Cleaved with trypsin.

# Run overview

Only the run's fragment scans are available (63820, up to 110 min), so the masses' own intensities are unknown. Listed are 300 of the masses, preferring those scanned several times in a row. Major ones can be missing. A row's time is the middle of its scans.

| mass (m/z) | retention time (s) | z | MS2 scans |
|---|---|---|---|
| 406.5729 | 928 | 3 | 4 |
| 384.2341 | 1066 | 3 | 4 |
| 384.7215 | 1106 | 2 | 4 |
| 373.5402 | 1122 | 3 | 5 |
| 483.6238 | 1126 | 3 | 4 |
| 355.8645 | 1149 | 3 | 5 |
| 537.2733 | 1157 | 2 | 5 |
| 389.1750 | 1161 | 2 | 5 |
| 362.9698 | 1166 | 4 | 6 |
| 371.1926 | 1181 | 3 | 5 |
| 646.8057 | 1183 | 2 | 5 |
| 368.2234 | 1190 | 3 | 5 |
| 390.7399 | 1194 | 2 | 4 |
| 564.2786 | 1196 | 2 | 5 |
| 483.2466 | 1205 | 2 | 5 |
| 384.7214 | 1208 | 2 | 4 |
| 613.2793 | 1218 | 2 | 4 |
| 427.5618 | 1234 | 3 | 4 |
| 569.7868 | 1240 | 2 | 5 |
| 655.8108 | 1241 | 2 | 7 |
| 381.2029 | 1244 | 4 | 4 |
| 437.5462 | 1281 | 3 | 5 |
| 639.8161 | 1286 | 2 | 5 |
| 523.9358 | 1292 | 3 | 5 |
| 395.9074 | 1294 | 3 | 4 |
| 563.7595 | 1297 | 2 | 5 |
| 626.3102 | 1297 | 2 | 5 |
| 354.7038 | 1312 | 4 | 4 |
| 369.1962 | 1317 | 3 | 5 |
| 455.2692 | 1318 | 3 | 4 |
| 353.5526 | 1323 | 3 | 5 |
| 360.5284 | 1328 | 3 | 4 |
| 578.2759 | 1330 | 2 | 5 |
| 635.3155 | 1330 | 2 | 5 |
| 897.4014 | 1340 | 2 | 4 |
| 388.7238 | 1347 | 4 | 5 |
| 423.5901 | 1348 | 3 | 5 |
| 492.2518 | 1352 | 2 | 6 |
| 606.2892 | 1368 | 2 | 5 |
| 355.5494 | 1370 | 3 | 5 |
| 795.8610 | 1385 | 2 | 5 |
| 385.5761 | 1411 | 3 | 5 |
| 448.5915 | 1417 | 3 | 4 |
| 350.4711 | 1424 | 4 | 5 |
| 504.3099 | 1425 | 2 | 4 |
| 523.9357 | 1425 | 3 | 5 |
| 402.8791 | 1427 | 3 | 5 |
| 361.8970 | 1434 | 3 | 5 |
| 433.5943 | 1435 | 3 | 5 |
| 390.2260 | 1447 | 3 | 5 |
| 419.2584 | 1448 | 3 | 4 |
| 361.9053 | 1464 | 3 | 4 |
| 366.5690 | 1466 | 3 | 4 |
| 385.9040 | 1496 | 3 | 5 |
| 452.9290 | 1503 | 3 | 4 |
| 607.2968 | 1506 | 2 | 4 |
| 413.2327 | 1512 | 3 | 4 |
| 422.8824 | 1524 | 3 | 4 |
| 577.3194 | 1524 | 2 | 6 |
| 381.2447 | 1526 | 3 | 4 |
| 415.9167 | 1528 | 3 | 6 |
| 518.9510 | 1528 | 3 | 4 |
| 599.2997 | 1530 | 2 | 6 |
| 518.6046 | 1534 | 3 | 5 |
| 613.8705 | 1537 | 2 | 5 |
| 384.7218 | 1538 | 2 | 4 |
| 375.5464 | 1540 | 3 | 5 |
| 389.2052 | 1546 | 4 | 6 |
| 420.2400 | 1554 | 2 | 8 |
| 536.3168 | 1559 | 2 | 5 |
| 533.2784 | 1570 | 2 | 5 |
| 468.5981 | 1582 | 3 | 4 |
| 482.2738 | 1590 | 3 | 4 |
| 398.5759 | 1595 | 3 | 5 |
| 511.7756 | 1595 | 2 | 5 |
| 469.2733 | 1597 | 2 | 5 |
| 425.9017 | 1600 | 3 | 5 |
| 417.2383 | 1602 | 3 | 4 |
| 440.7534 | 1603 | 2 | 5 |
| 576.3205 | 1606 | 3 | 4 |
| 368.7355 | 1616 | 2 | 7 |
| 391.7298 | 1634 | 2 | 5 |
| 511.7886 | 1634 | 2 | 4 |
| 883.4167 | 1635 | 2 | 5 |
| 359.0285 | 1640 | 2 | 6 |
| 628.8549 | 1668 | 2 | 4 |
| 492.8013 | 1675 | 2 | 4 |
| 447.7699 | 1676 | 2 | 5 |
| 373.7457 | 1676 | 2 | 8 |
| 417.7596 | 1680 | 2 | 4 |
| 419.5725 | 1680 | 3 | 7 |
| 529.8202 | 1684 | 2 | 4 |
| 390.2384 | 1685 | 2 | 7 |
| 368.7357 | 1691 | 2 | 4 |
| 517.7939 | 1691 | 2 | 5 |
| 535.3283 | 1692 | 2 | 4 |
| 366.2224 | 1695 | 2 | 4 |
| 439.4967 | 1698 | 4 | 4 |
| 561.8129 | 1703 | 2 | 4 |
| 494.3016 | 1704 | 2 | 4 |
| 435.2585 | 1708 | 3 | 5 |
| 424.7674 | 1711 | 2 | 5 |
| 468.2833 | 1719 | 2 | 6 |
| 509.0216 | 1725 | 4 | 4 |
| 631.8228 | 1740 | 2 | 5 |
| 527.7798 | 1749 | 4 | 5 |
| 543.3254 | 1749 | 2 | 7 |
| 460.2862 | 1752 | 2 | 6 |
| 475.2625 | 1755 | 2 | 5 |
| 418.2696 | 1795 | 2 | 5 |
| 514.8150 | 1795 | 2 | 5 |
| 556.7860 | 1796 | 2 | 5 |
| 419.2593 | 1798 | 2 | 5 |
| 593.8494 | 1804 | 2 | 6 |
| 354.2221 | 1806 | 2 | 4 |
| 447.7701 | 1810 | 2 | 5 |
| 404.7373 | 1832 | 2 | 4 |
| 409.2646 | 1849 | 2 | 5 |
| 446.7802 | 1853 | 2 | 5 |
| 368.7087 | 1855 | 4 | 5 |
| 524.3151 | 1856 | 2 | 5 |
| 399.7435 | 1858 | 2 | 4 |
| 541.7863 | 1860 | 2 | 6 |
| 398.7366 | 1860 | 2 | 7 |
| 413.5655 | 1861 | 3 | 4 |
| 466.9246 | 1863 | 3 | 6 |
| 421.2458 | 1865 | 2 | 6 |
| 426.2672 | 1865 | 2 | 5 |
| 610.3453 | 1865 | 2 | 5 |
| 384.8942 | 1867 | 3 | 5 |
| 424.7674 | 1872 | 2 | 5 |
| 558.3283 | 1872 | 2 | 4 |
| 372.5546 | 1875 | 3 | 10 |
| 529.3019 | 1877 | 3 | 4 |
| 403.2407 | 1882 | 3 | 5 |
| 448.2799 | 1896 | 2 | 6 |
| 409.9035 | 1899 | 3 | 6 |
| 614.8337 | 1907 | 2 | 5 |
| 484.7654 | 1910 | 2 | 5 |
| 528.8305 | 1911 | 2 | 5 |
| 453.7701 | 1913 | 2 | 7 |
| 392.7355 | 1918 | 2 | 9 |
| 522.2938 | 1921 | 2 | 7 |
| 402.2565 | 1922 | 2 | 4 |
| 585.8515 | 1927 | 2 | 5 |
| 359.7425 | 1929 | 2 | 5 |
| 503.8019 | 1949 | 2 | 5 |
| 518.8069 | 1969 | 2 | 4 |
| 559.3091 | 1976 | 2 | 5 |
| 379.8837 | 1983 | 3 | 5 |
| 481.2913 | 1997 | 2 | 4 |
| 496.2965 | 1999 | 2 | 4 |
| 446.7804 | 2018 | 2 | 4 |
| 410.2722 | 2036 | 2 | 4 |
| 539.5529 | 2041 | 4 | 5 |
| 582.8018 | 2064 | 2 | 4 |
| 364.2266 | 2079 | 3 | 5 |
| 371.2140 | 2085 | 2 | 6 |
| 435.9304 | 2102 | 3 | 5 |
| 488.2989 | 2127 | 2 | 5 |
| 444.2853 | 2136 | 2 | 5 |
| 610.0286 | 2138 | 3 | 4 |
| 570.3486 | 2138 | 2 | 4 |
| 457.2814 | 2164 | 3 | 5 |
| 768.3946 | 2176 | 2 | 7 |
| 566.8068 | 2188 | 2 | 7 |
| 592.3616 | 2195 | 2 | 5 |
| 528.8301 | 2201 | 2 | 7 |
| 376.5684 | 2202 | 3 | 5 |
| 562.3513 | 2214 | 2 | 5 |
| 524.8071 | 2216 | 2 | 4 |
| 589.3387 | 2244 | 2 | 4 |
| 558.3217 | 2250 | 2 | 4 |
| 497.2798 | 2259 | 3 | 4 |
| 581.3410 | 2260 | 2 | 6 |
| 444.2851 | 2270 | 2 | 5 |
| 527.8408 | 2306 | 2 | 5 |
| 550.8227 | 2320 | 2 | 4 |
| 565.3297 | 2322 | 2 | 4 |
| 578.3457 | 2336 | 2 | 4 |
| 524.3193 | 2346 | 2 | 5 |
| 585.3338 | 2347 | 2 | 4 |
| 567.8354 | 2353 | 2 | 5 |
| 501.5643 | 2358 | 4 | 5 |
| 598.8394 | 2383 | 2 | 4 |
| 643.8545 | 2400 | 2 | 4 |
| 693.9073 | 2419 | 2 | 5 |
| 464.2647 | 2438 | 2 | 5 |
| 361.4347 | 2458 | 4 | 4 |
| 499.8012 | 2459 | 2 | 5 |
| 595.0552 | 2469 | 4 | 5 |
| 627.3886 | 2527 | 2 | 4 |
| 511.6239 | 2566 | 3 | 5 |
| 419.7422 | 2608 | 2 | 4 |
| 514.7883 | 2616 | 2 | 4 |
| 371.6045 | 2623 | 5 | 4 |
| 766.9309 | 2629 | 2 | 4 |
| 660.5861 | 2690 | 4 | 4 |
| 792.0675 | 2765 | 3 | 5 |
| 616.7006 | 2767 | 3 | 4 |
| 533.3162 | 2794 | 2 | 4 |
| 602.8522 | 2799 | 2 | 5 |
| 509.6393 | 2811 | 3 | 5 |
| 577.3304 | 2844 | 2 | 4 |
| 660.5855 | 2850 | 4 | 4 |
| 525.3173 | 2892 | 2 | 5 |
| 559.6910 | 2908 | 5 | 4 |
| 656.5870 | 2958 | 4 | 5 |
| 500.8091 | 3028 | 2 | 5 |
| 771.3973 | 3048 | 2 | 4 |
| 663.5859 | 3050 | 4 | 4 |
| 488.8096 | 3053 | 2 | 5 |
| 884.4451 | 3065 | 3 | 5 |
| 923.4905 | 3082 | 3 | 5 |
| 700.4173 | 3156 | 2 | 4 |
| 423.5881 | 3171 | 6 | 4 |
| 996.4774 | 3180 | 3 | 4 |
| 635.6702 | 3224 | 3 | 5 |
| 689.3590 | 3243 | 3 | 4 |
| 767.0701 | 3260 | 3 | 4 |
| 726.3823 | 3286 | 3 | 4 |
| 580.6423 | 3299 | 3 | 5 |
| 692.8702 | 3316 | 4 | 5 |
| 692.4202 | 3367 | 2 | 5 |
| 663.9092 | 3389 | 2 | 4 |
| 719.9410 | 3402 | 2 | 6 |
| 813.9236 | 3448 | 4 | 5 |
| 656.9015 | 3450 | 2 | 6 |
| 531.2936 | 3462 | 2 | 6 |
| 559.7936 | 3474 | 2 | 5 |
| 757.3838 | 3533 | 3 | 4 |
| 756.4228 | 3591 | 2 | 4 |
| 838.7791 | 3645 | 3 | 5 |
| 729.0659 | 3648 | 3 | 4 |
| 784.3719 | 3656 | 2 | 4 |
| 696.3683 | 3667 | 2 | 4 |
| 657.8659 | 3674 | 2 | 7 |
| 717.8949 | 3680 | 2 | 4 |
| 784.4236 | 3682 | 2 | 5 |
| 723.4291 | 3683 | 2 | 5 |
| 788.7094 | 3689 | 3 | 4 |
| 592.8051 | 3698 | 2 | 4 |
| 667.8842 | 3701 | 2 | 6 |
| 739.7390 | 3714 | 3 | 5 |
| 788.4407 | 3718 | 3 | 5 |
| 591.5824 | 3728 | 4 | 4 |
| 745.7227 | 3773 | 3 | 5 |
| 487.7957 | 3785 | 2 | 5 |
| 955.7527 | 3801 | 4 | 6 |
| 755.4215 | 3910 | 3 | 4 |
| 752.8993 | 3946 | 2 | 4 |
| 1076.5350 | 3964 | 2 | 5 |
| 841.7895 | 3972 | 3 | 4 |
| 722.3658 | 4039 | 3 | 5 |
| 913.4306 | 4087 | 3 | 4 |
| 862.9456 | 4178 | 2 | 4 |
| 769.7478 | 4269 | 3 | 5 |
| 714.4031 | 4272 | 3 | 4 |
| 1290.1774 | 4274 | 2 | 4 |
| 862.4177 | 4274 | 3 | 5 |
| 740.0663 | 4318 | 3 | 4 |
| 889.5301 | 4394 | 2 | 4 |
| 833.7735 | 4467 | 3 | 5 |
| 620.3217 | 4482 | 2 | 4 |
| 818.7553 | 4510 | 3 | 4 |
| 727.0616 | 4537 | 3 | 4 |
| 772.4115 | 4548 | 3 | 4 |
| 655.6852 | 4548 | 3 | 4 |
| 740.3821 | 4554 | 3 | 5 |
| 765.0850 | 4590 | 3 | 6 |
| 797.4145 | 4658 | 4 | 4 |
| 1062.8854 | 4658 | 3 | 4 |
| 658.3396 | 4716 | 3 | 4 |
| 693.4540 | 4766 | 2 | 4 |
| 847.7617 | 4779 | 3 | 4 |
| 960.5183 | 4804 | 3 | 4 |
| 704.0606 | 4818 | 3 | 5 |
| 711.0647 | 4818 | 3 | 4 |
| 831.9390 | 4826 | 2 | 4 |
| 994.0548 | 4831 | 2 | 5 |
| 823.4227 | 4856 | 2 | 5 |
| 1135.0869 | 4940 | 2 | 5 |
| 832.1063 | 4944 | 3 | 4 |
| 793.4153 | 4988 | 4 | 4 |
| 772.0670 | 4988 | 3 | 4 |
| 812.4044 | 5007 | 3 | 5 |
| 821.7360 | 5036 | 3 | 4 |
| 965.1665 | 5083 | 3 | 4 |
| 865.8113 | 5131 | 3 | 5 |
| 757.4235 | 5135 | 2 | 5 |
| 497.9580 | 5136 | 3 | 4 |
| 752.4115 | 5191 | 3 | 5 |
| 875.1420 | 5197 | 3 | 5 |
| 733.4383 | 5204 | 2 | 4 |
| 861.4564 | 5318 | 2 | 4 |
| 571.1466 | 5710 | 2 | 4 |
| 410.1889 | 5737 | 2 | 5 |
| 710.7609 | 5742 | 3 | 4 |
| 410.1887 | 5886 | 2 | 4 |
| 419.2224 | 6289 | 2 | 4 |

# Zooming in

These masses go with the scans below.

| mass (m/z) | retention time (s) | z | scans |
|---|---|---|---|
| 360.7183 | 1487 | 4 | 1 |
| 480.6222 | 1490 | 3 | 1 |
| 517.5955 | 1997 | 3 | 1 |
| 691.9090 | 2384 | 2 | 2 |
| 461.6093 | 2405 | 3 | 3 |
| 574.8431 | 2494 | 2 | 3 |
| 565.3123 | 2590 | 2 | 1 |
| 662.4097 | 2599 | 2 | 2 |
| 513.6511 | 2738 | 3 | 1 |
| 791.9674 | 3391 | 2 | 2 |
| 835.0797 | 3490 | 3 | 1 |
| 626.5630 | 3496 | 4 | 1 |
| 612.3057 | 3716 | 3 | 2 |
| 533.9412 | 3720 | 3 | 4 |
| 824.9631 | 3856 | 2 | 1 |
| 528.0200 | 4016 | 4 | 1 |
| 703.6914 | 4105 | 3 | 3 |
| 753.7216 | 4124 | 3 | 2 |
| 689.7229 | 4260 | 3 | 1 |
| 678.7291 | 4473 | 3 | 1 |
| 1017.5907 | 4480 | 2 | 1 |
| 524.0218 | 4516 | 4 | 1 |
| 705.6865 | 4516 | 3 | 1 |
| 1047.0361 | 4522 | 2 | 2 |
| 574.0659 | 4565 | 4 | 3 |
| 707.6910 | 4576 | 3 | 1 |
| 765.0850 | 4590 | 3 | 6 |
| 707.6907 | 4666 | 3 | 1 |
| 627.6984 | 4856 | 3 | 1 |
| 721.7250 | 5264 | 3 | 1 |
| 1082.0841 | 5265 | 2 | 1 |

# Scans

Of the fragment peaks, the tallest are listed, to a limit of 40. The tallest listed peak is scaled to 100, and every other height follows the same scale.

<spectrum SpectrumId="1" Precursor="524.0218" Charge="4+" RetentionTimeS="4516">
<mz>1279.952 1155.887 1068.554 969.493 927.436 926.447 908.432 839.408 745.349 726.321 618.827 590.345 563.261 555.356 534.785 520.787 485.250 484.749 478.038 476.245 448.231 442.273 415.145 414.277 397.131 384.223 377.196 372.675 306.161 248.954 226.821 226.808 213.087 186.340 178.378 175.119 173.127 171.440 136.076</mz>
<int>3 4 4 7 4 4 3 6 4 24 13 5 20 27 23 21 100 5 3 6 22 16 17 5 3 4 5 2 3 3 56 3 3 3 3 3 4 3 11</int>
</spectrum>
Fragment assignments: 136.076 Y immonium, 175.119 y1, 213.087 int. PD, 306.161 y2, 377.196 y3, 384.223 b4++, 414.277 a1, 415.145 int. PDSD, 442.273 b1, 448.231 y4, 476.245 b6-H2O++, 485.250 b6++, 534.785 b7++, 555.356 b2, 563.261 y5, 618.827 b9-H2O++, 726.321 y6, 839.408 y7, 908.432 y8-H2O, 926.447 y8, 969.493 b6, 1068.554 b7
Candidates, best first: {"(tmtpro)-HLPDSDVVSIYDAAMR": "very high, 99%"}

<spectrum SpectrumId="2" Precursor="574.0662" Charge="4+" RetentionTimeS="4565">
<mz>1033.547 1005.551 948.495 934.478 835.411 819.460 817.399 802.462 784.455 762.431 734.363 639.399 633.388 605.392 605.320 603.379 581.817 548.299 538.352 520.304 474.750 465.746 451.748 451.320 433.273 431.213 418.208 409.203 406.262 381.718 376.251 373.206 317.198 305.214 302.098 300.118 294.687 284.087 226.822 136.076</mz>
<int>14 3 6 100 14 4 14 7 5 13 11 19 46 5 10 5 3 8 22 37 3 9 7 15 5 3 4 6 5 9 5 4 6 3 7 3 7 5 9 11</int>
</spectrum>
Fragment assignments: 136.076 Y immonium, 284.087 int. N(deam)GE-H2O, 302.098 int. N(deam)GE, 305.214 whole tag, 376.251 b1, 431.213 int. LTSE, 433.273 b2, 451.320 y1, 520.304 a3, 538.352 y2, 548.299 b3, 605.320 b4, 639.399 y3, 734.363 b5, 784.455 y4-H2O, 802.462 y4, 817.399 b6-H2O, 835.411 b6, 948.495 b7
Candidates, best first: {"(tmtpro)-AGN(deam)GETILTSELYTSK(tmtpro)": "very high, 99%"}

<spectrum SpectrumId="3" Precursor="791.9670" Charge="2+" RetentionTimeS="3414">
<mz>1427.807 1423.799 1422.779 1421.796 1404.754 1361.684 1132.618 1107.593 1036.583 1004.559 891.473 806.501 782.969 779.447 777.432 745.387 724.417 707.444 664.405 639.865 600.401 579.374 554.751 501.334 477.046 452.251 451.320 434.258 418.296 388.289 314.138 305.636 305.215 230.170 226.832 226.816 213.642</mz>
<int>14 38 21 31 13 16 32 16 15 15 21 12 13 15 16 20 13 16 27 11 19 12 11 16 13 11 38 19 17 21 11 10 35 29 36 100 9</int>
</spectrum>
Fragment assignments: 305.215 whole tag, 434.258 b1, 451.320 y1, 579.374 y2, 777.432 b4, 782.969 p-H2O++, 806.501 y4, 891.473 b5, 1004.559 b6, 1036.583 y6, 1132.618 b7
Candidates, best first: {"(tmtpro)-ELTENLQK(tmtpro)": "very high, 99%"}

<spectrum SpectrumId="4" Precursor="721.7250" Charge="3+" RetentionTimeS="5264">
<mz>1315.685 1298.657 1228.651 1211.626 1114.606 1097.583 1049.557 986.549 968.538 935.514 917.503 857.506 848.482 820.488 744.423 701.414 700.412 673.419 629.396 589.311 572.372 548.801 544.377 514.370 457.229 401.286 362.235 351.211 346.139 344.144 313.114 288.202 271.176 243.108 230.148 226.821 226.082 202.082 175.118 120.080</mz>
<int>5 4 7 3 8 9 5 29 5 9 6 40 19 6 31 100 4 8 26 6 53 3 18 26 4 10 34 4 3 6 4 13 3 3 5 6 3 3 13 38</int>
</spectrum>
Fragment assignments: 120.080 F immonium, 175.118 y1, 202.082 int. SN, 243.108 int. NQ, 271.176 y2-NH3, 288.202 y2, 344.144 int. LDD, 362.235 b1, 401.286 y3, 457.229 int. LDDL, 514.370 y4, 544.377 a3, 548.801 y9-H2O++, 572.372 b3, 629.396 y5, 673.419 a4, 701.414 b4, 744.423 y6, 820.488 a5, 848.482 b5, 857.506 y7, 917.503 b6-H2O, 935.514 b6, 968.538 y8-H2O, 986.549 y8, 1049.557 b7, 1097.583 y9-NH3, 1114.606 y9, 1211.626 y10-NH3, 1228.651 y10, 1298.657 y11-NH3, 1315.685 y11
Candidates, best first: {"(tmtpro)-GPIEFSNQELDDLIIR": "very high, 99%"}

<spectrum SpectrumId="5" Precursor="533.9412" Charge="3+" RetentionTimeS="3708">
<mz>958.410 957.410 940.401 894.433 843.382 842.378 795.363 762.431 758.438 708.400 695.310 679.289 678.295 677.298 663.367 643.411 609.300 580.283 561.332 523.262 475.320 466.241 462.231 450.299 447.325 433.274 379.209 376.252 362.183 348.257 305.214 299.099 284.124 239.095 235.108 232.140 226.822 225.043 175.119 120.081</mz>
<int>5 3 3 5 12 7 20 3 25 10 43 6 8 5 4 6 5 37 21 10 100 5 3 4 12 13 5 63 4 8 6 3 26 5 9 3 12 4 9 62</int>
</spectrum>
Fragment assignments: 120.081 F immonium, 175.119 y1, 232.140 y2, 235.108 int. SF, 284.124 int. PAD, 305.214 whole tag, 348.257 a1, 362.183 y3-NH3, 376.252 b1, 379.209 y3, 447.325 a2, 466.241 y4, 475.320 b2, 523.262 y5, 580.283 y6, 643.411 b4, 677.298 y7-H2O, 695.310 y7, 758.438 b5, 842.378 y8, 957.410 y9
Candidates, best first: {"(tmtpro)-AVPADFN(deam)GGSFGR": "very high, 99%"}

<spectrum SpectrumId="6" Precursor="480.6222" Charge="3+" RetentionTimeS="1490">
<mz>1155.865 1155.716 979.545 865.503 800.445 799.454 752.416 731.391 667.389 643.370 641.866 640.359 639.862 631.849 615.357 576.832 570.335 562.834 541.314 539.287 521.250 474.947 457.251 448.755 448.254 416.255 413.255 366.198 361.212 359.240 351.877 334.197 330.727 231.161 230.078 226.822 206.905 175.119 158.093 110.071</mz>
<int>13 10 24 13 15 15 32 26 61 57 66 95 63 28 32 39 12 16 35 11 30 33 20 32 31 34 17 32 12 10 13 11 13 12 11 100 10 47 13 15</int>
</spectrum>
Fragment assignments: 110.071 H immonium, 158.093 y1-NH3, 175.119 y1, 231.161 b1++, 359.240 y3, 413.255 b4++, 474.947 p-NH3+++, 541.314 b6++, 576.832 b7++, 615.357 y5, 752.416 y6, 865.503 y7, 979.545 y8
Candidates, best first: {"(tmtpro)-RNIHQQALR": "very high, 99%"}

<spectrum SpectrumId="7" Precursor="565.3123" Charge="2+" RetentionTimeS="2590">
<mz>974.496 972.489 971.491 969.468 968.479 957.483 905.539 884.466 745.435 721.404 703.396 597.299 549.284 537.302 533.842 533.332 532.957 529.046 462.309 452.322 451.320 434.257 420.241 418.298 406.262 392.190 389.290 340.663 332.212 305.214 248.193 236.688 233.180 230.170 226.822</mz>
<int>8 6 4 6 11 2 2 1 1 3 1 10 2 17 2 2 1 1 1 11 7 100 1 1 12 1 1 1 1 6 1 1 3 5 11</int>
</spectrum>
Fragment assignments: 305.214 whole tag, 392.190 y3-NH3, 418.298 b1, 597.299 y5, 703.396 b4-H2O, 721.404 b4, 884.466 b5
Candidates, best first: {"(tmtpro)-LDSTYAR": "high, 90%"}

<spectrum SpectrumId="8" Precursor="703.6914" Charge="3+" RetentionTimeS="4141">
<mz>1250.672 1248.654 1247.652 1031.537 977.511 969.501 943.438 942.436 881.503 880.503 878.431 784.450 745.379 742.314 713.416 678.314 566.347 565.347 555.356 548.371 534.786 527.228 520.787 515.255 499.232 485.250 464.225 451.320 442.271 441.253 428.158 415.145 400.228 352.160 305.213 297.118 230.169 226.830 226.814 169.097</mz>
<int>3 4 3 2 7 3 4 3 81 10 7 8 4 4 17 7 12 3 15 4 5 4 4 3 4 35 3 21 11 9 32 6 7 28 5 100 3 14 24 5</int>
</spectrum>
Compared with scan 1, the neutral mass is about 15.99 Da heavier. Shared peaks include scan 1's b1, b2, b6, b6++ and b7++. Shifted by that mass: that scan's y4 to 464.225, y6 to 742.314, y8 to 942.436.
Fragment assignments: 305.213 whole tag, 400.228 y4-CH4SO, 442.271 b1, 464.225 y4, 485.250 b6++, 515.255 y5-CH4SO, 534.786 b7++, 555.356 b2, 678.314 y6-CH4SO, 742.314 y6, 878.431 y8-CH4SO, 942.436 y8, 943.438 y8 isotope, 969.501 b6
Candidates, best first: {"(tmtpro)-HLPDSDVVSIYDAAM(ox)R": "high, 90%"}

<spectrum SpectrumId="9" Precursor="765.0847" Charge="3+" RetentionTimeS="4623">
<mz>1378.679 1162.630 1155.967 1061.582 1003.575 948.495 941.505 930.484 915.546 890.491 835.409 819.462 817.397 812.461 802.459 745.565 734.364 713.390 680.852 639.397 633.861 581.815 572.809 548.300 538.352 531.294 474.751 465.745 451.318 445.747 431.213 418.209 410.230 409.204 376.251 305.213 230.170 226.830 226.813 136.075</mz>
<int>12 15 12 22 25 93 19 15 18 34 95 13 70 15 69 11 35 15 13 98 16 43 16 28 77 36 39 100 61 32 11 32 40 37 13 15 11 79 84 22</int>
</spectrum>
The same neutral mass as scan 2, in a different charge state. Shared peaks include that scan's b3, b5, b6, b7, y1, y2, y3 and y4.
Fragment assignments: 136.075 Y immonium, 305.213 whole tag, 376.251 b1, 431.213 int. LTSE, 451.318 y1, 538.352 y2, 548.300 b3, 639.397 y3, 734.364 b5, 802.459 y4, 817.397 b6-H2O, 835.409 b6, 915.546 y5, 930.484 b7-H2O, 948.495 b7, 1061.582 b8, 1162.630 b9
Candidates, best first: {"(tmtpro)-AGN(deam)GETILTSELYTSK(tmtpro)": "very high, 99%"}

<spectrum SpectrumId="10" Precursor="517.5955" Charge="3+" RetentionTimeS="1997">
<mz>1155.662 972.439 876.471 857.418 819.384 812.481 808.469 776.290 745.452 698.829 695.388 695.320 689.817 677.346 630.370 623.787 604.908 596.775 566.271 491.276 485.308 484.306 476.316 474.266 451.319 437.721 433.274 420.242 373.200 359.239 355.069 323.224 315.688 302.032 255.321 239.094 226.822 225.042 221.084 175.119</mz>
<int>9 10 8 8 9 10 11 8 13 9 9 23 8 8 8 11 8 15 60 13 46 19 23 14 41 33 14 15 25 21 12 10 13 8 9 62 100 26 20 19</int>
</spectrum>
Fragment assignments: 175.119 y1, 315.688 y5++, 359.239 y3, 373.200 y6++, 420.242 b1, 437.721 y7++, 474.266 y4, 491.276 b2, 566.271 y10++, 596.775 b8++, 630.370 y5, 677.346 b4, 857.418 y7-NH3, 972.439 y8-NH3
Candidates, best first: {"(tmtpro)-N(deam)AADEDRDALR": "very high, 99%"}

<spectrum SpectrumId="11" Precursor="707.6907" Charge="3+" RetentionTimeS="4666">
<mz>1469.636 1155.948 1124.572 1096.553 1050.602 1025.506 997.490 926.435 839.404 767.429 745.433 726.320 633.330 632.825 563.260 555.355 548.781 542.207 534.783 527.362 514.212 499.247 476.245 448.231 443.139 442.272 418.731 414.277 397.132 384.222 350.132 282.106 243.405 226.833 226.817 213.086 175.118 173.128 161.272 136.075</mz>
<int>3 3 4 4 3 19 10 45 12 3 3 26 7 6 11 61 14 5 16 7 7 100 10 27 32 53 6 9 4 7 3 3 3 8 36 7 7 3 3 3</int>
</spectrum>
Relative to scan 1, the neutral mass is about 27.99 Da heavier. The peaks in common include scan 1's b2, b4++, y1, y4, y5, y6, y7 and y8. Shifted by that mass, divided by the ion's charge: that scan's b6 to 997.490, b6++ to 499.247, b7 to 1096.553, b7++ to 548.781.
Fragment assignments: 136.075 Y immonium, 175.118 y1, 213.086 int. PD, 350.132 int. YDA, 384.222 b4++, 414.277 a1, 442.272 b1, 443.139 int. PDS(fo)D, 448.231 y4, 499.247 b6++, 527.362 a2, 542.207 int. PDS(fo)DV, 548.781 b7++, 555.355 b2, 563.260 y5, 632.825 b9-H2O++, 633.330 b9-H2O++ isotope, 726.320 y6, 767.429 b4, 839.404 y7, 926.435 y8, 997.490 b6, 1025.506 y9, 1096.553 b7, 1124.572 y10
Candidates, best first: {"(tmtpro)-HLPDS(fo)DVVSIYDAAMR": "high, 90%"}

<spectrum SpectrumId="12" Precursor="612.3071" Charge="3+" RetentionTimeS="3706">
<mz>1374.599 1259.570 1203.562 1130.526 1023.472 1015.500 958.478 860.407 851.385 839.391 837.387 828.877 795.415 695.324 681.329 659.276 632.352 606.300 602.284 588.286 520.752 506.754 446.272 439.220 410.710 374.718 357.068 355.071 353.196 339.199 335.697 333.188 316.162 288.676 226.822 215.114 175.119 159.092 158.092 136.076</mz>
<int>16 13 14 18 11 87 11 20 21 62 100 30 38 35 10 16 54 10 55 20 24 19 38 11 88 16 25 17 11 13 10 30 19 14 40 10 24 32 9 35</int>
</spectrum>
Fragment assignments: 136.076 Y immonium, 158.092 y1-NH3, 159.092 W immonium, 175.119 y1, 215.114 y2-NH3, 288.676 b2++, 316.162 y3-NH3, 333.188 y3, 353.196 b3++, 410.710 b4++, 439.220 b5++, 446.272 y4, 520.752 b6++, 602.284 b7++, 606.300 p-H2O+++, 632.352 y5, 695.324 b8++, 795.415 y6, 860.407 b5-NH3, 958.478 y7, 1015.500 y8, 1023.472 b6-NH3, 1130.526 y9, 1203.562 b7, 1259.570 y10, 1374.599 y11
Candidates, best first: {"(tmtpro)-RDEDGYYWITGR": "very high, 99%"}

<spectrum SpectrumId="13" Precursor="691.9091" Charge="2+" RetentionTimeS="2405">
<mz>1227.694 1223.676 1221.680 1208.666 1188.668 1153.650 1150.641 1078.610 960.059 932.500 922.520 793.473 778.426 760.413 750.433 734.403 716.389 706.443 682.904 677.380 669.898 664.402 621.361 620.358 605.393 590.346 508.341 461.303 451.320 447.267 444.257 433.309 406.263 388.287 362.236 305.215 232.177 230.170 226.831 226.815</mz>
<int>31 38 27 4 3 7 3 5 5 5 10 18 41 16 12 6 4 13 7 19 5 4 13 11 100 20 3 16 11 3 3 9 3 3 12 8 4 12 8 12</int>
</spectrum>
Fragment assignments: 305.215 whole tag, 362.236 b1, 433.309 a2, 451.320 y1, 461.303 b2, 508.341 y2, 590.346 b3, 605.393 y3, 677.380 b4, 682.904 p-H2O++, 706.443 y4, 750.433 a5, 760.413 b5-H2O, 778.426 b5, 793.473 y5, 922.520 y6, 932.500 b7
Candidates, best first: {"(tmtpro)-GVESTPGK(tmtpro)": "very high, 99%"}

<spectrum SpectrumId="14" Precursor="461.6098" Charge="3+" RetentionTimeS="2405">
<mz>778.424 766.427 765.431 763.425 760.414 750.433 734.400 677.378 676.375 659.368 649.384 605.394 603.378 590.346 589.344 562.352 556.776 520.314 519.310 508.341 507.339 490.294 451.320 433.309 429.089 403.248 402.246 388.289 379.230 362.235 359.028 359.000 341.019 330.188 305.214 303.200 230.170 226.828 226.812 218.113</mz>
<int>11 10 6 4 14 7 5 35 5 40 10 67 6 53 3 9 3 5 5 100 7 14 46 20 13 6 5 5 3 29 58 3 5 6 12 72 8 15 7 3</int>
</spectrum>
The same neutral mass as scan 13, at another charge and at about the same time. The peaks in common include scan 13's b1, b3, b4, b5, y1, y2 and y3.
Fragment assignments: 303.200 y3++, 305.214 whole tag, 362.235 b1, 433.309 a2, 451.320 y1, 508.341 y2, 562.352 a3, 590.346 b3, 605.394 y3, 649.384 a4, 659.368 b4-H2O, 677.378 b4, 750.433 a5, 760.414 b5-H2O, 778.424 b5
Candidates, best first: {"(tmtpro)-GVESTPGK(tmtpro)": "very high, 98%"}

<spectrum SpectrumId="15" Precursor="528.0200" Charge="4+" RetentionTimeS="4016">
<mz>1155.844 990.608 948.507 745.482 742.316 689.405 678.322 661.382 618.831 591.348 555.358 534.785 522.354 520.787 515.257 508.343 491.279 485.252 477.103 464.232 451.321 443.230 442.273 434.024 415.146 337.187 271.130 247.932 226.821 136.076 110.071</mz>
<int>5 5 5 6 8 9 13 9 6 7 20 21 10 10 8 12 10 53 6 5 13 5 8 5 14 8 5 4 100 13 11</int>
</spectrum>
Same neutral mass as scan 8, in a different charge state, but 2 min earlier. Recurring here: scan 8's b1, b2, b6++, b7++, y4 and y6.
Fragment assignments: 110.071 H immonium, 136.076 Y immonium, 415.146 int. PDSD, 442.273 b1, 464.232 y4, 485.252 b6++, 515.257 y5-CH4SO, 534.785 b7++, 555.358 b2, 618.831 b9-H2O++, 678.322 y6-CH4SO, 742.316 y6
Candidates, best first: {"(tmtpro)-HLPDSDVVSIYDAAM(ox)R": "high, 90%"}

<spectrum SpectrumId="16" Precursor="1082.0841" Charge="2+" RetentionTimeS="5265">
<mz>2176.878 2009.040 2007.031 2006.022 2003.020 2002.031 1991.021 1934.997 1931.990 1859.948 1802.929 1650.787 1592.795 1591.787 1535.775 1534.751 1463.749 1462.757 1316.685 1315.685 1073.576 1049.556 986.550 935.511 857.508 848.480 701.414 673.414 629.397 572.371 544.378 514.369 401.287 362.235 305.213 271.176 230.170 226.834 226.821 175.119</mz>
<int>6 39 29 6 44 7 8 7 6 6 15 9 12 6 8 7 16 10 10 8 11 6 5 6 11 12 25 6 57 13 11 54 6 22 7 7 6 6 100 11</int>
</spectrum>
The same neutral mass as scan 4, in a different charge state and at about the same time. The peaks in common include that scan's b7, y1, y3, y4, y5, y7, y8 and y11.
Fragment assignments: 175.119 y1, 271.176 y2-NH3, 305.213 whole tag, 362.235 b1, 401.287 y3, 514.369 y4, 544.378 a3, 572.371 b3, 629.397 y5, 701.414 b4, 848.480 b5, 857.508 y7, 935.511 b6, 986.550 y8, 1049.556 b7, 1073.576 p-NH3++, 1315.685 y11, 1316.685 y11 isotope, 1462.757 y12, 1463.749 y12 isotope, 1591.787 y13
Candidates, best first: {"(tmtpro)-GPIEFSNQELDDLIIR": "very high, 99%"}

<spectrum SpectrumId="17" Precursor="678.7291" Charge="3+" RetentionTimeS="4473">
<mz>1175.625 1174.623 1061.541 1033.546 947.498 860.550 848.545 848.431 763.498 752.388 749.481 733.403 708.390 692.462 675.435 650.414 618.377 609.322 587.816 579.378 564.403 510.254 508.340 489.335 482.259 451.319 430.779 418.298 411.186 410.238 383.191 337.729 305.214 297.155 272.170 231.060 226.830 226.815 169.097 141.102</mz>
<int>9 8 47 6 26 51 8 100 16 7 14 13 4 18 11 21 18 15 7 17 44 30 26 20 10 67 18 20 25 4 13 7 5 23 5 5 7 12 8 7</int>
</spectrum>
Fragment assignments: 141.102 int. PA-CO, 169.097 int. PA, 231.060 int. DD, 297.155 int. PAQ, 305.214 whole tag, 410.238 int. LPAQ, 418.298 b1, 430.779 y5++, 451.319 y1, 489.335 b2, 564.403 y2, 618.377 b3, 675.435 y3-NH3, 692.462 y3, 733.403 b4, 763.498 y4, 848.431 b5, 860.550 y5, 947.498 b6, 1033.546 a7, 1061.541 b7, 1174.623 b8, 1175.625 b8 isotope
Candidates, best first: {"(tmtpro)-LAEDDVNLPAQLK(tmtpro)": "very high, 99%"}

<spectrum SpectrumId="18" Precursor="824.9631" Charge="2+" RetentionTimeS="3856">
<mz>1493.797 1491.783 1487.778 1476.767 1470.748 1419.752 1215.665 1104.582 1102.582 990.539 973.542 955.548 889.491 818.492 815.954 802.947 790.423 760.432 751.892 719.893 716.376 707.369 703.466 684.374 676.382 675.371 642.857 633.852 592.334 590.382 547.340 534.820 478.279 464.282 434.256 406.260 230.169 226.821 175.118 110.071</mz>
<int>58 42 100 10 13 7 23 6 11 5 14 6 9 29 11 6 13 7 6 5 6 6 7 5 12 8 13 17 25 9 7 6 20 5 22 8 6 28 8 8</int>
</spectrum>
Fragment assignments: 175.118 y1, 406.260 a1, 434.256 b1, 547.340 b2, 676.382 b3, 760.432 y7, 790.423 b4, 815.954 p-H2O++, 889.491 b5, 973.542 y9, 990.539 b6, 1102.582 y10, 1104.582 b7, 1215.665 y11
Candidates, best first: {"(tmtpro)-EIENVTNITGVR": "very high, 99%"}

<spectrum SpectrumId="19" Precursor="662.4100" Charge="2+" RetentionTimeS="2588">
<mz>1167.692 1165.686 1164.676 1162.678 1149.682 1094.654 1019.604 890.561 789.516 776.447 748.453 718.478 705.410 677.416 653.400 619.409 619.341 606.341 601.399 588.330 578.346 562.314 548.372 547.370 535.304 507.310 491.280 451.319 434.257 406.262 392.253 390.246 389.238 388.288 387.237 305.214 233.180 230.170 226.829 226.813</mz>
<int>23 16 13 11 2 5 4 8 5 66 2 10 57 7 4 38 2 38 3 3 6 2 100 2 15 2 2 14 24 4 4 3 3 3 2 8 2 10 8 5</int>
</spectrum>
Fragment assignments: 305.214 whole tag, 406.262 a1, 434.257 b1, 451.319 y1, 507.310 a2, 535.304 b2, 548.372 y2, 578.346 a3, 588.330 b3-H2O, 601.399 y3-H2O, 606.341 b3, 619.409 y3, 653.400 p-H2O++, 677.416 a4, 705.410 b4, 718.478 y4, 748.453 a5, 776.447 b5, 789.516 y5, 890.561 y6
Candidates, best first: {"(tmtpro)-Q(deam)TAVAPK(tmtpro)": "very high, 99%"}

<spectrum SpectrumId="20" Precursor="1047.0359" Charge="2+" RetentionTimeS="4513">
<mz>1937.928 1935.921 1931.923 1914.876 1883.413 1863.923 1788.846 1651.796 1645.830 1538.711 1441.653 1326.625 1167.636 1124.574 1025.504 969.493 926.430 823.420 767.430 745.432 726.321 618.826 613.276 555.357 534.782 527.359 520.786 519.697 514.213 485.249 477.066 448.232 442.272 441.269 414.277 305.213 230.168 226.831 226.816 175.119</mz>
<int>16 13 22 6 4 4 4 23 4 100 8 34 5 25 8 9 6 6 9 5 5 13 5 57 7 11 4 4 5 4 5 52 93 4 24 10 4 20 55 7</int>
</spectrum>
The same neutral mass as scan 1, in a different charge state and at about the same time. Shared peaks include that scan's b1, b2, b6, y1, y4, y6 and y8.
Fragment assignments: 175.119 y1, 305.213 whole tag, 414.277 a1, 442.272 b1, 448.232 y4, 514.213 int. PDSDV, 527.359 a2, 555.357 b2, 613.276 int. PDSDVV, 618.826 b9-H2O++, 726.321 y6, 767.430 b4, 823.420 b12++, 926.430 y8, 969.493 b6, 1025.504 y9, 1124.574 y10, 1167.636 b8, 1326.625 y12, 1441.653 y13, 1538.711 y14, 1645.830 b12, 1651.796 y15
Candidates, best first: {"(tmtpro)-HLPDSDVVSIYDAAMR": "very high, 99%"}

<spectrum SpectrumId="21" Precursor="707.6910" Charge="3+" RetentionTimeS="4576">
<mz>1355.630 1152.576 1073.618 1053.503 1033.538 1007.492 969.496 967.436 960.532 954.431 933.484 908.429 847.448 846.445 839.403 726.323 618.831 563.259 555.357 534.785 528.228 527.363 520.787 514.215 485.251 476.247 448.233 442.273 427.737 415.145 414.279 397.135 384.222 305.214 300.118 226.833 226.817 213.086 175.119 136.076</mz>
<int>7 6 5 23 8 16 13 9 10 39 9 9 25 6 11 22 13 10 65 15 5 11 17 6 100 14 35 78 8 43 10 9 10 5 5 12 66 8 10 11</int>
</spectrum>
Same precursor as scan 11. A modification may sit on another residue here, which would move the fragments between the two sites. The peaks in common include that scan's b1, b2, b4++, y1, y4, y5, y6 and y7.
Fragment assignments: 136.076 Y immonium, 175.119 y1, 213.086 int. PD, 300.118 int. PDS, 305.214 whole tag, 384.222 b4++, 414.279 a1, 415.145 int. PDSD, 427.737 b5++, 442.273 b1, 448.233 y4, 476.247 b6-H2O++, 485.251 b6++, 514.215 int. PDSDV, 527.363 a2, 534.785 b7++, 555.357 b2, 563.259 y5, 726.323 y6, 839.403 y7, 954.431 y8, 969.496 b6, 1053.503 y9, 1152.576 y10
Candidates, best first: {"(tmtpro)-HLPDSDVVS(fo)IYDAAMR": "high, 90%"}

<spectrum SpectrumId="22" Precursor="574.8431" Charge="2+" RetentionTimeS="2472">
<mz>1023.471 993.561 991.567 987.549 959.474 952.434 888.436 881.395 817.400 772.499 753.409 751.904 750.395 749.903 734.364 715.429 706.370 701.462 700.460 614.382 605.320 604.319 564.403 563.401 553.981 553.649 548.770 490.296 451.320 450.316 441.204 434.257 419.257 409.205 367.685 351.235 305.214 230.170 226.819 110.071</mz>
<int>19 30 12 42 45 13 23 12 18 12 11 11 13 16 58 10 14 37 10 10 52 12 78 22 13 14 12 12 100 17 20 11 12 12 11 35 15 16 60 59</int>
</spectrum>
Fragment assignments: none made
Candidates, best first: unknown

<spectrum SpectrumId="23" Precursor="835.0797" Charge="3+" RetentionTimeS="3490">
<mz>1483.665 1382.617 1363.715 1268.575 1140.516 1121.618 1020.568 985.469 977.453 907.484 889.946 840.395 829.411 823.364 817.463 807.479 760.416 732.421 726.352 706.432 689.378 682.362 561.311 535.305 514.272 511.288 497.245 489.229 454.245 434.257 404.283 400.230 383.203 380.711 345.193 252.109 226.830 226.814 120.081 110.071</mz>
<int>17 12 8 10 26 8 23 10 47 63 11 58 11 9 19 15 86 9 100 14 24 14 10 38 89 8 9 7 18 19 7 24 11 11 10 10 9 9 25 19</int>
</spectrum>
Fragment assignments: 110.071 H immonium, 120.081 F immonium, 252.109 int. HN, 383.203 y3-NH3, 400.230 y3, 434.257 b1, 489.229 y8++, 497.245 y4-NH3, 514.272 y4, 535.305 b2, 689.378 b4, 726.352 y6, 732.421 a5, 760.416 b5, 823.364 y7-NH3, 829.411 p-NH3+++, 840.395 y7, 907.484 b6, 977.453 y8, 1020.568 b7, 1121.618 b8, 1140.516 y9, 1268.575 y10, 1363.715 b10, 1382.617 y11, 1483.665 y12
Candidates, best first: {"(tmtpro)-ETPGAFLTNQYHNPDNPQR": "very high, 99%"}

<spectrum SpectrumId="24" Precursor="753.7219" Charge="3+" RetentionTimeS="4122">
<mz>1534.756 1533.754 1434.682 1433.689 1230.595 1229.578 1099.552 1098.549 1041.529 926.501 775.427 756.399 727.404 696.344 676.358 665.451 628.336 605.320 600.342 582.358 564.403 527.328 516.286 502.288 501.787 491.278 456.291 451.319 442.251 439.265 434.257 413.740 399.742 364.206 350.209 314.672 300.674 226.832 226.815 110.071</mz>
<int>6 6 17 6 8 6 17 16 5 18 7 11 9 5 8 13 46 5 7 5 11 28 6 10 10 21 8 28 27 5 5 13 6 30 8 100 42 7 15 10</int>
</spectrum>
Fragment assignments: 110.071 H immonium, 314.672 b3++, 364.206 b4++, 413.740 b5++, 434.257 b1, 439.265 y4-NH3, 442.251 b6++, 456.291 y4, 491.278 b2, 527.328 y5, 600.342 a3, 628.336 b3, 727.404 b4, 756.399 y7, 926.501 y9, 1041.529 y10, 1098.549 y11, 1099.552 y11 isotope, 1433.689 y14
Candidates, best first: {"(tmtpro)-EGHVVGFMGDGINDAPALR": "very high, 99%"}

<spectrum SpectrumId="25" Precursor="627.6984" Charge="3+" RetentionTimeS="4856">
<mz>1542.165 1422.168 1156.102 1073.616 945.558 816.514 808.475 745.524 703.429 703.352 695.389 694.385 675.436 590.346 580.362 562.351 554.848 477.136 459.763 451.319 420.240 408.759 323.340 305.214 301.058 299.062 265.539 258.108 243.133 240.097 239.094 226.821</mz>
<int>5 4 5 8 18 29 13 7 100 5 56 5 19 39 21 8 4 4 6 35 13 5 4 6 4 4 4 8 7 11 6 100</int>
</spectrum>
Fragment assignments: 240.097 int. EQ-H2O, 243.133 int. IE, 258.108 int. EQ, 305.214 whole tag, 420.240 b1, 451.319 y1, 459.763 y5-H2O++, 562.351 a3, 580.362 y2, 590.346 b3, 675.436 a4, 695.389 y3, 703.429 b4, 808.475 y4, 816.514 b5, 945.558 b6, 1073.616 b7
Candidates, best first: {"(tmtpro)-DLGLIEQIDEK(tmtpro)": "very high, 99%"}

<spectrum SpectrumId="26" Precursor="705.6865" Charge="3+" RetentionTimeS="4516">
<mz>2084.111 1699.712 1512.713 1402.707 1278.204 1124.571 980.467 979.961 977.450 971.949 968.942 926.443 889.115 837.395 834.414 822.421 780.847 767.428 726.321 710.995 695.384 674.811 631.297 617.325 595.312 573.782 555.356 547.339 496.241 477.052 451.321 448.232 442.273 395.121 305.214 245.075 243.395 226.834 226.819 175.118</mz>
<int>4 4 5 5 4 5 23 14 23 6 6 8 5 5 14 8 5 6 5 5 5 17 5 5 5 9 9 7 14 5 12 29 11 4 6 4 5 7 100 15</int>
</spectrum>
Against scan 1, this peptide measures about 21.98 Da heavier. The peaks in common include that scan's b1, b2, y1, y4, y6 and y8. Moved by the same mass, divided by the ion's charge: scan 1's b6++ to 496.241.
Fragment assignments: 175.118 y1, 305.214 whole tag, 442.273 b1, 448.232 y4, 496.241 b6++, 555.356 b2, 595.312 b8++, 631.297 y11++, 674.811 y12++, 726.321 y6, 767.428 b4, 780.847 y14++, 834.414 b12++, 837.395 y15++, 926.443 y8, 1124.571 y10
Candidates, best first: {"(tmtpro)-HLPDSDVVSIYDAAMR plus a sodium ion in place of a proton (+21.982 Da), site not determined": "high, 90%"}

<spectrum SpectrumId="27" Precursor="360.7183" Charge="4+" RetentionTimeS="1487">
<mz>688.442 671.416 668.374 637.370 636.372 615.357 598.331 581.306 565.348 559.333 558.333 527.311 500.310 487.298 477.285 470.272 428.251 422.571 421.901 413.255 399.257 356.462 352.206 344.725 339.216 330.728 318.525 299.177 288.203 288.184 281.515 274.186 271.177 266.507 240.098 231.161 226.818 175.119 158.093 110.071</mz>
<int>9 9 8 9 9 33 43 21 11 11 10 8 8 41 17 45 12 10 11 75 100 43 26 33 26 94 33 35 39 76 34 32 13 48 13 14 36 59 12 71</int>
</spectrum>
The same neutral mass as scan 6, in a different charge state and at about the same time. Recurring here: scan 6's b1++, b4++, y1 and y5.
Fragment assignments: 110.071 H immonium, 158.093 y1-NH3, 175.119 y1, 231.161 b1++, 271.177 y2-NH3, 288.184 b2++, 288.203 y2, 318.525 b5+++, 344.725 b3++, 356.462 p-NH3++++, 413.255 b4++, 470.272 y4-NH3, 477.285 b5++, 487.298 y4, 558.333 b2-NH3, 598.331 y5-NH3, 615.357 y5, 671.416 b3-NH3, 688.442 b3
Candidates, best first: {"(tmtpro)-RNIHQQALR": "very high, 99%"}

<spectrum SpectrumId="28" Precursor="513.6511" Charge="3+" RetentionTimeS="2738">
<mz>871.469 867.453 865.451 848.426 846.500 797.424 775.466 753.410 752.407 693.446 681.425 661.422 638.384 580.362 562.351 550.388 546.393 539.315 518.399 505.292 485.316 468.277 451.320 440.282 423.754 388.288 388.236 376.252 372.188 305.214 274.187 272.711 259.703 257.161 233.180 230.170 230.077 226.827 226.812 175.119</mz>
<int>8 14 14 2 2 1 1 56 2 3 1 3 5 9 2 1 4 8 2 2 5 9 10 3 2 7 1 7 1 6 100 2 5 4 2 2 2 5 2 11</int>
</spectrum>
Fragment assignments: 305.214 whole tag, 388.236 b4++, 423.754 b5++, 451.320 y1, 518.399 a2, 546.393 b2, 562.351 y2-H2O, 580.362 y2, 661.422 b3, 693.446 y3, 775.466 b4, 846.500 b5
Candidates, best first: {"K(tmtpro)IDNALEK(tmtpro)": "moderate, 80%", "(tmtpro)-KIDNALEK(tmtpro)": "very low, 10%"}
The doubt is over which residue is modified.

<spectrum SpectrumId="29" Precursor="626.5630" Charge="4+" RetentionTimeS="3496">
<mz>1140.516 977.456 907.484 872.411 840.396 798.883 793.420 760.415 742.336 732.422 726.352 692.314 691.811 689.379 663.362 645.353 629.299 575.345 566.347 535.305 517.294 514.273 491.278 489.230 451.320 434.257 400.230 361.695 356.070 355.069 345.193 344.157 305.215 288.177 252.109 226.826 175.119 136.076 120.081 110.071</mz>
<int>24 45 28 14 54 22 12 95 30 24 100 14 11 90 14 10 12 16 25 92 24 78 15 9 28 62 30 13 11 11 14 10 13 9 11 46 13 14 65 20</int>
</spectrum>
Same neutral mass as scan 23, at another charge and at about the same time. The peaks in common include scan 23's b6, y3, y4, y6, y7, y8, y8++ and y9.
Fragment assignments: 110.071 H immonium, 120.081 F immonium, 136.076 Y immonium, 175.119 y1, 252.109 int. HN, 305.215 whole tag, 344.157 int. TNQ, 400.230 y3, 434.257 b1, 489.230 y8++, 514.273 y4, 517.294 b2-H2O, 535.305 b2, 629.299 y5, 689.379 b4, 691.811 y11++, 692.314 y11++ isotope, 726.352 y6, 732.422 a5, 742.336 y12++, 760.415 b5, 798.883 y13++, 840.396 y7, 872.411 y14++, 907.484 b6, 977.456 y8, 1140.516 y9
Candidates, best first: {"(tmtpro)-ETPGAFLTNQYHNPDNPQR": "very high, 99%"}

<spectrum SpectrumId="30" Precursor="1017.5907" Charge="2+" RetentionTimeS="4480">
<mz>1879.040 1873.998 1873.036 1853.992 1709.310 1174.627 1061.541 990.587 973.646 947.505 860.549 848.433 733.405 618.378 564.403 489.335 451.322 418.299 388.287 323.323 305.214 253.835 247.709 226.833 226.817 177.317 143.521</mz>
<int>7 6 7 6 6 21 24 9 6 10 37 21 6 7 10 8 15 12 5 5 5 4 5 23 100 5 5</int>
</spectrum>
The same neutral mass as scan 17, at another charge and at about the same time. The peaks in common include scan 17's b4, b5, b6, b7, b8, y1, y2 and y5.
Fragment assignments: 305.214 whole tag, 418.299 b1, 451.322 y1, 489.335 b2, 564.403 y2, 618.378 b3, 733.405 b4, 848.433 b5, 860.549 y5, 947.505 b6, 973.646 y6, 1061.541 b7, 1174.627 b8
Candidates, best first: {"(tmtpro)-LAEDDVNLPAQLK(tmtpro)": "very high, 99%"}

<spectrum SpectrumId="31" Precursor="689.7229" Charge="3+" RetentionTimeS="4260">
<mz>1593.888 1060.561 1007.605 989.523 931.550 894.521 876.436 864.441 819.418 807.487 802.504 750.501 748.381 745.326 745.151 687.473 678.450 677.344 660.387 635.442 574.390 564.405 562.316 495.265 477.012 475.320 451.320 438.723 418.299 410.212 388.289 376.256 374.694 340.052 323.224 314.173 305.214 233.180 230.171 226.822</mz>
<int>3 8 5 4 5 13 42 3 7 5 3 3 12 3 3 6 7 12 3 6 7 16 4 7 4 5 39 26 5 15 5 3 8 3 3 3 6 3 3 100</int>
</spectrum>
Fragment assignments: 305.214 whole tag, 376.256 b1, 451.320 y1, 562.316 b3, 564.405 y2, 677.344 b4, 678.450 y3, 748.381 b5, 807.487 y4, 819.418 b6, 876.436 b7, 894.521 y5, 989.523 b8, 1007.605 y6, 1060.561 b9
Candidates, best first: {"(tmtpro)-AADDAAGLAISENLK(tmtpro)": "very high, 99%"}

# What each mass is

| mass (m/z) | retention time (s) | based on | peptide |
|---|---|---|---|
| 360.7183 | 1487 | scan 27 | (tmtpro)-RNIHQQALR |
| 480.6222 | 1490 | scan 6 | (tmtpro)-RNIHQQALR |
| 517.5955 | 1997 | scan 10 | (tmtpro)-N(deam)AADEDRDALR |
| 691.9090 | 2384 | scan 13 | (tmtpro)-GVESTPGK(tmtpro) |
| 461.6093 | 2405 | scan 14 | (tmtpro)-GVESTPGK(tmtpro) |
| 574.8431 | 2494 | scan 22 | unknown |
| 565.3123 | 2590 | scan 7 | (tmtpro)-LDSTYAR |
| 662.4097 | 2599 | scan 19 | (tmtpro)-Q(deam)TAVAPK(tmtpro) |
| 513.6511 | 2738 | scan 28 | K(tmtpro)IDNALEK(tmtpro) (site uncertain) |
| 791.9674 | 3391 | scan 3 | (tmtpro)-ELTENLQK(tmtpro) |
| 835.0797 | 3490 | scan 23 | (tmtpro)-ETPGAFLTNQYHNPDNPQR |
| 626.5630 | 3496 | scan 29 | (tmtpro)-ETPGAFLTNQYHNPDNPQR |
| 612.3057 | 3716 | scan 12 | (tmtpro)-RDEDGYYWITGR |
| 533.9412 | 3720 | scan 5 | (tmtpro)-AVPADFN(deam)GGSFGR |
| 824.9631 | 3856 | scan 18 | (tmtpro)-EIENVTNITGVR |
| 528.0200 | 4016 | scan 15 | (tmtpro)-HLPDSDVVSIYDAAM(ox)R |
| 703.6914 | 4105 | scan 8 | (tmtpro)-HLPDSDVVSIYDAAM(ox)R |
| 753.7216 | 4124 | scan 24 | (tmtpro)-EGHVVGFMGDGINDAPALR |
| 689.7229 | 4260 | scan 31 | (tmtpro)-AADDAAGLAISENLK(tmtpro) |
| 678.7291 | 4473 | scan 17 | (tmtpro)-LAEDDVNLPAQLK(tmtpro) |
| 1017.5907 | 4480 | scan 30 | (tmtpro)-LAEDDVNLPAQLK(tmtpro) |
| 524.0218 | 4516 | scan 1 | (tmtpro)-HLPDSDVVSIYDAAMR |
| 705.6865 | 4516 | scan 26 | (tmtpro)-HLPDSDVVSIYDAAMR + a sodium ion in place of a proton (+21.982 Da) (site open) |
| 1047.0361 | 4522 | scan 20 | (tmtpro)-HLPDSDVVSIYDAAMR |
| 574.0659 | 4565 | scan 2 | (tmtpro)-AGN(deam)GETILTSELYTSK(tmtpro) |
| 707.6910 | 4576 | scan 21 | (tmtpro)-HLPDSDVVS(fo)IYDAAMR |
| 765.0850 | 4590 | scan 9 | (tmtpro)-AGN(deam)GETILTSELYTSK(tmtpro) |
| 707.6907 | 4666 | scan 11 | (tmtpro)-HLPDS(fo)DVVSIYDAAMR |
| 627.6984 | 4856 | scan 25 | (tmtpro)-DLGLIEQIDEK(tmtpro) |
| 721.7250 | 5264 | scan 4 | (tmtpro)-GPIEFSNQELDDLIIR |
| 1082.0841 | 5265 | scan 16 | (tmtpro)-GPIEFSNQELDDLIIR |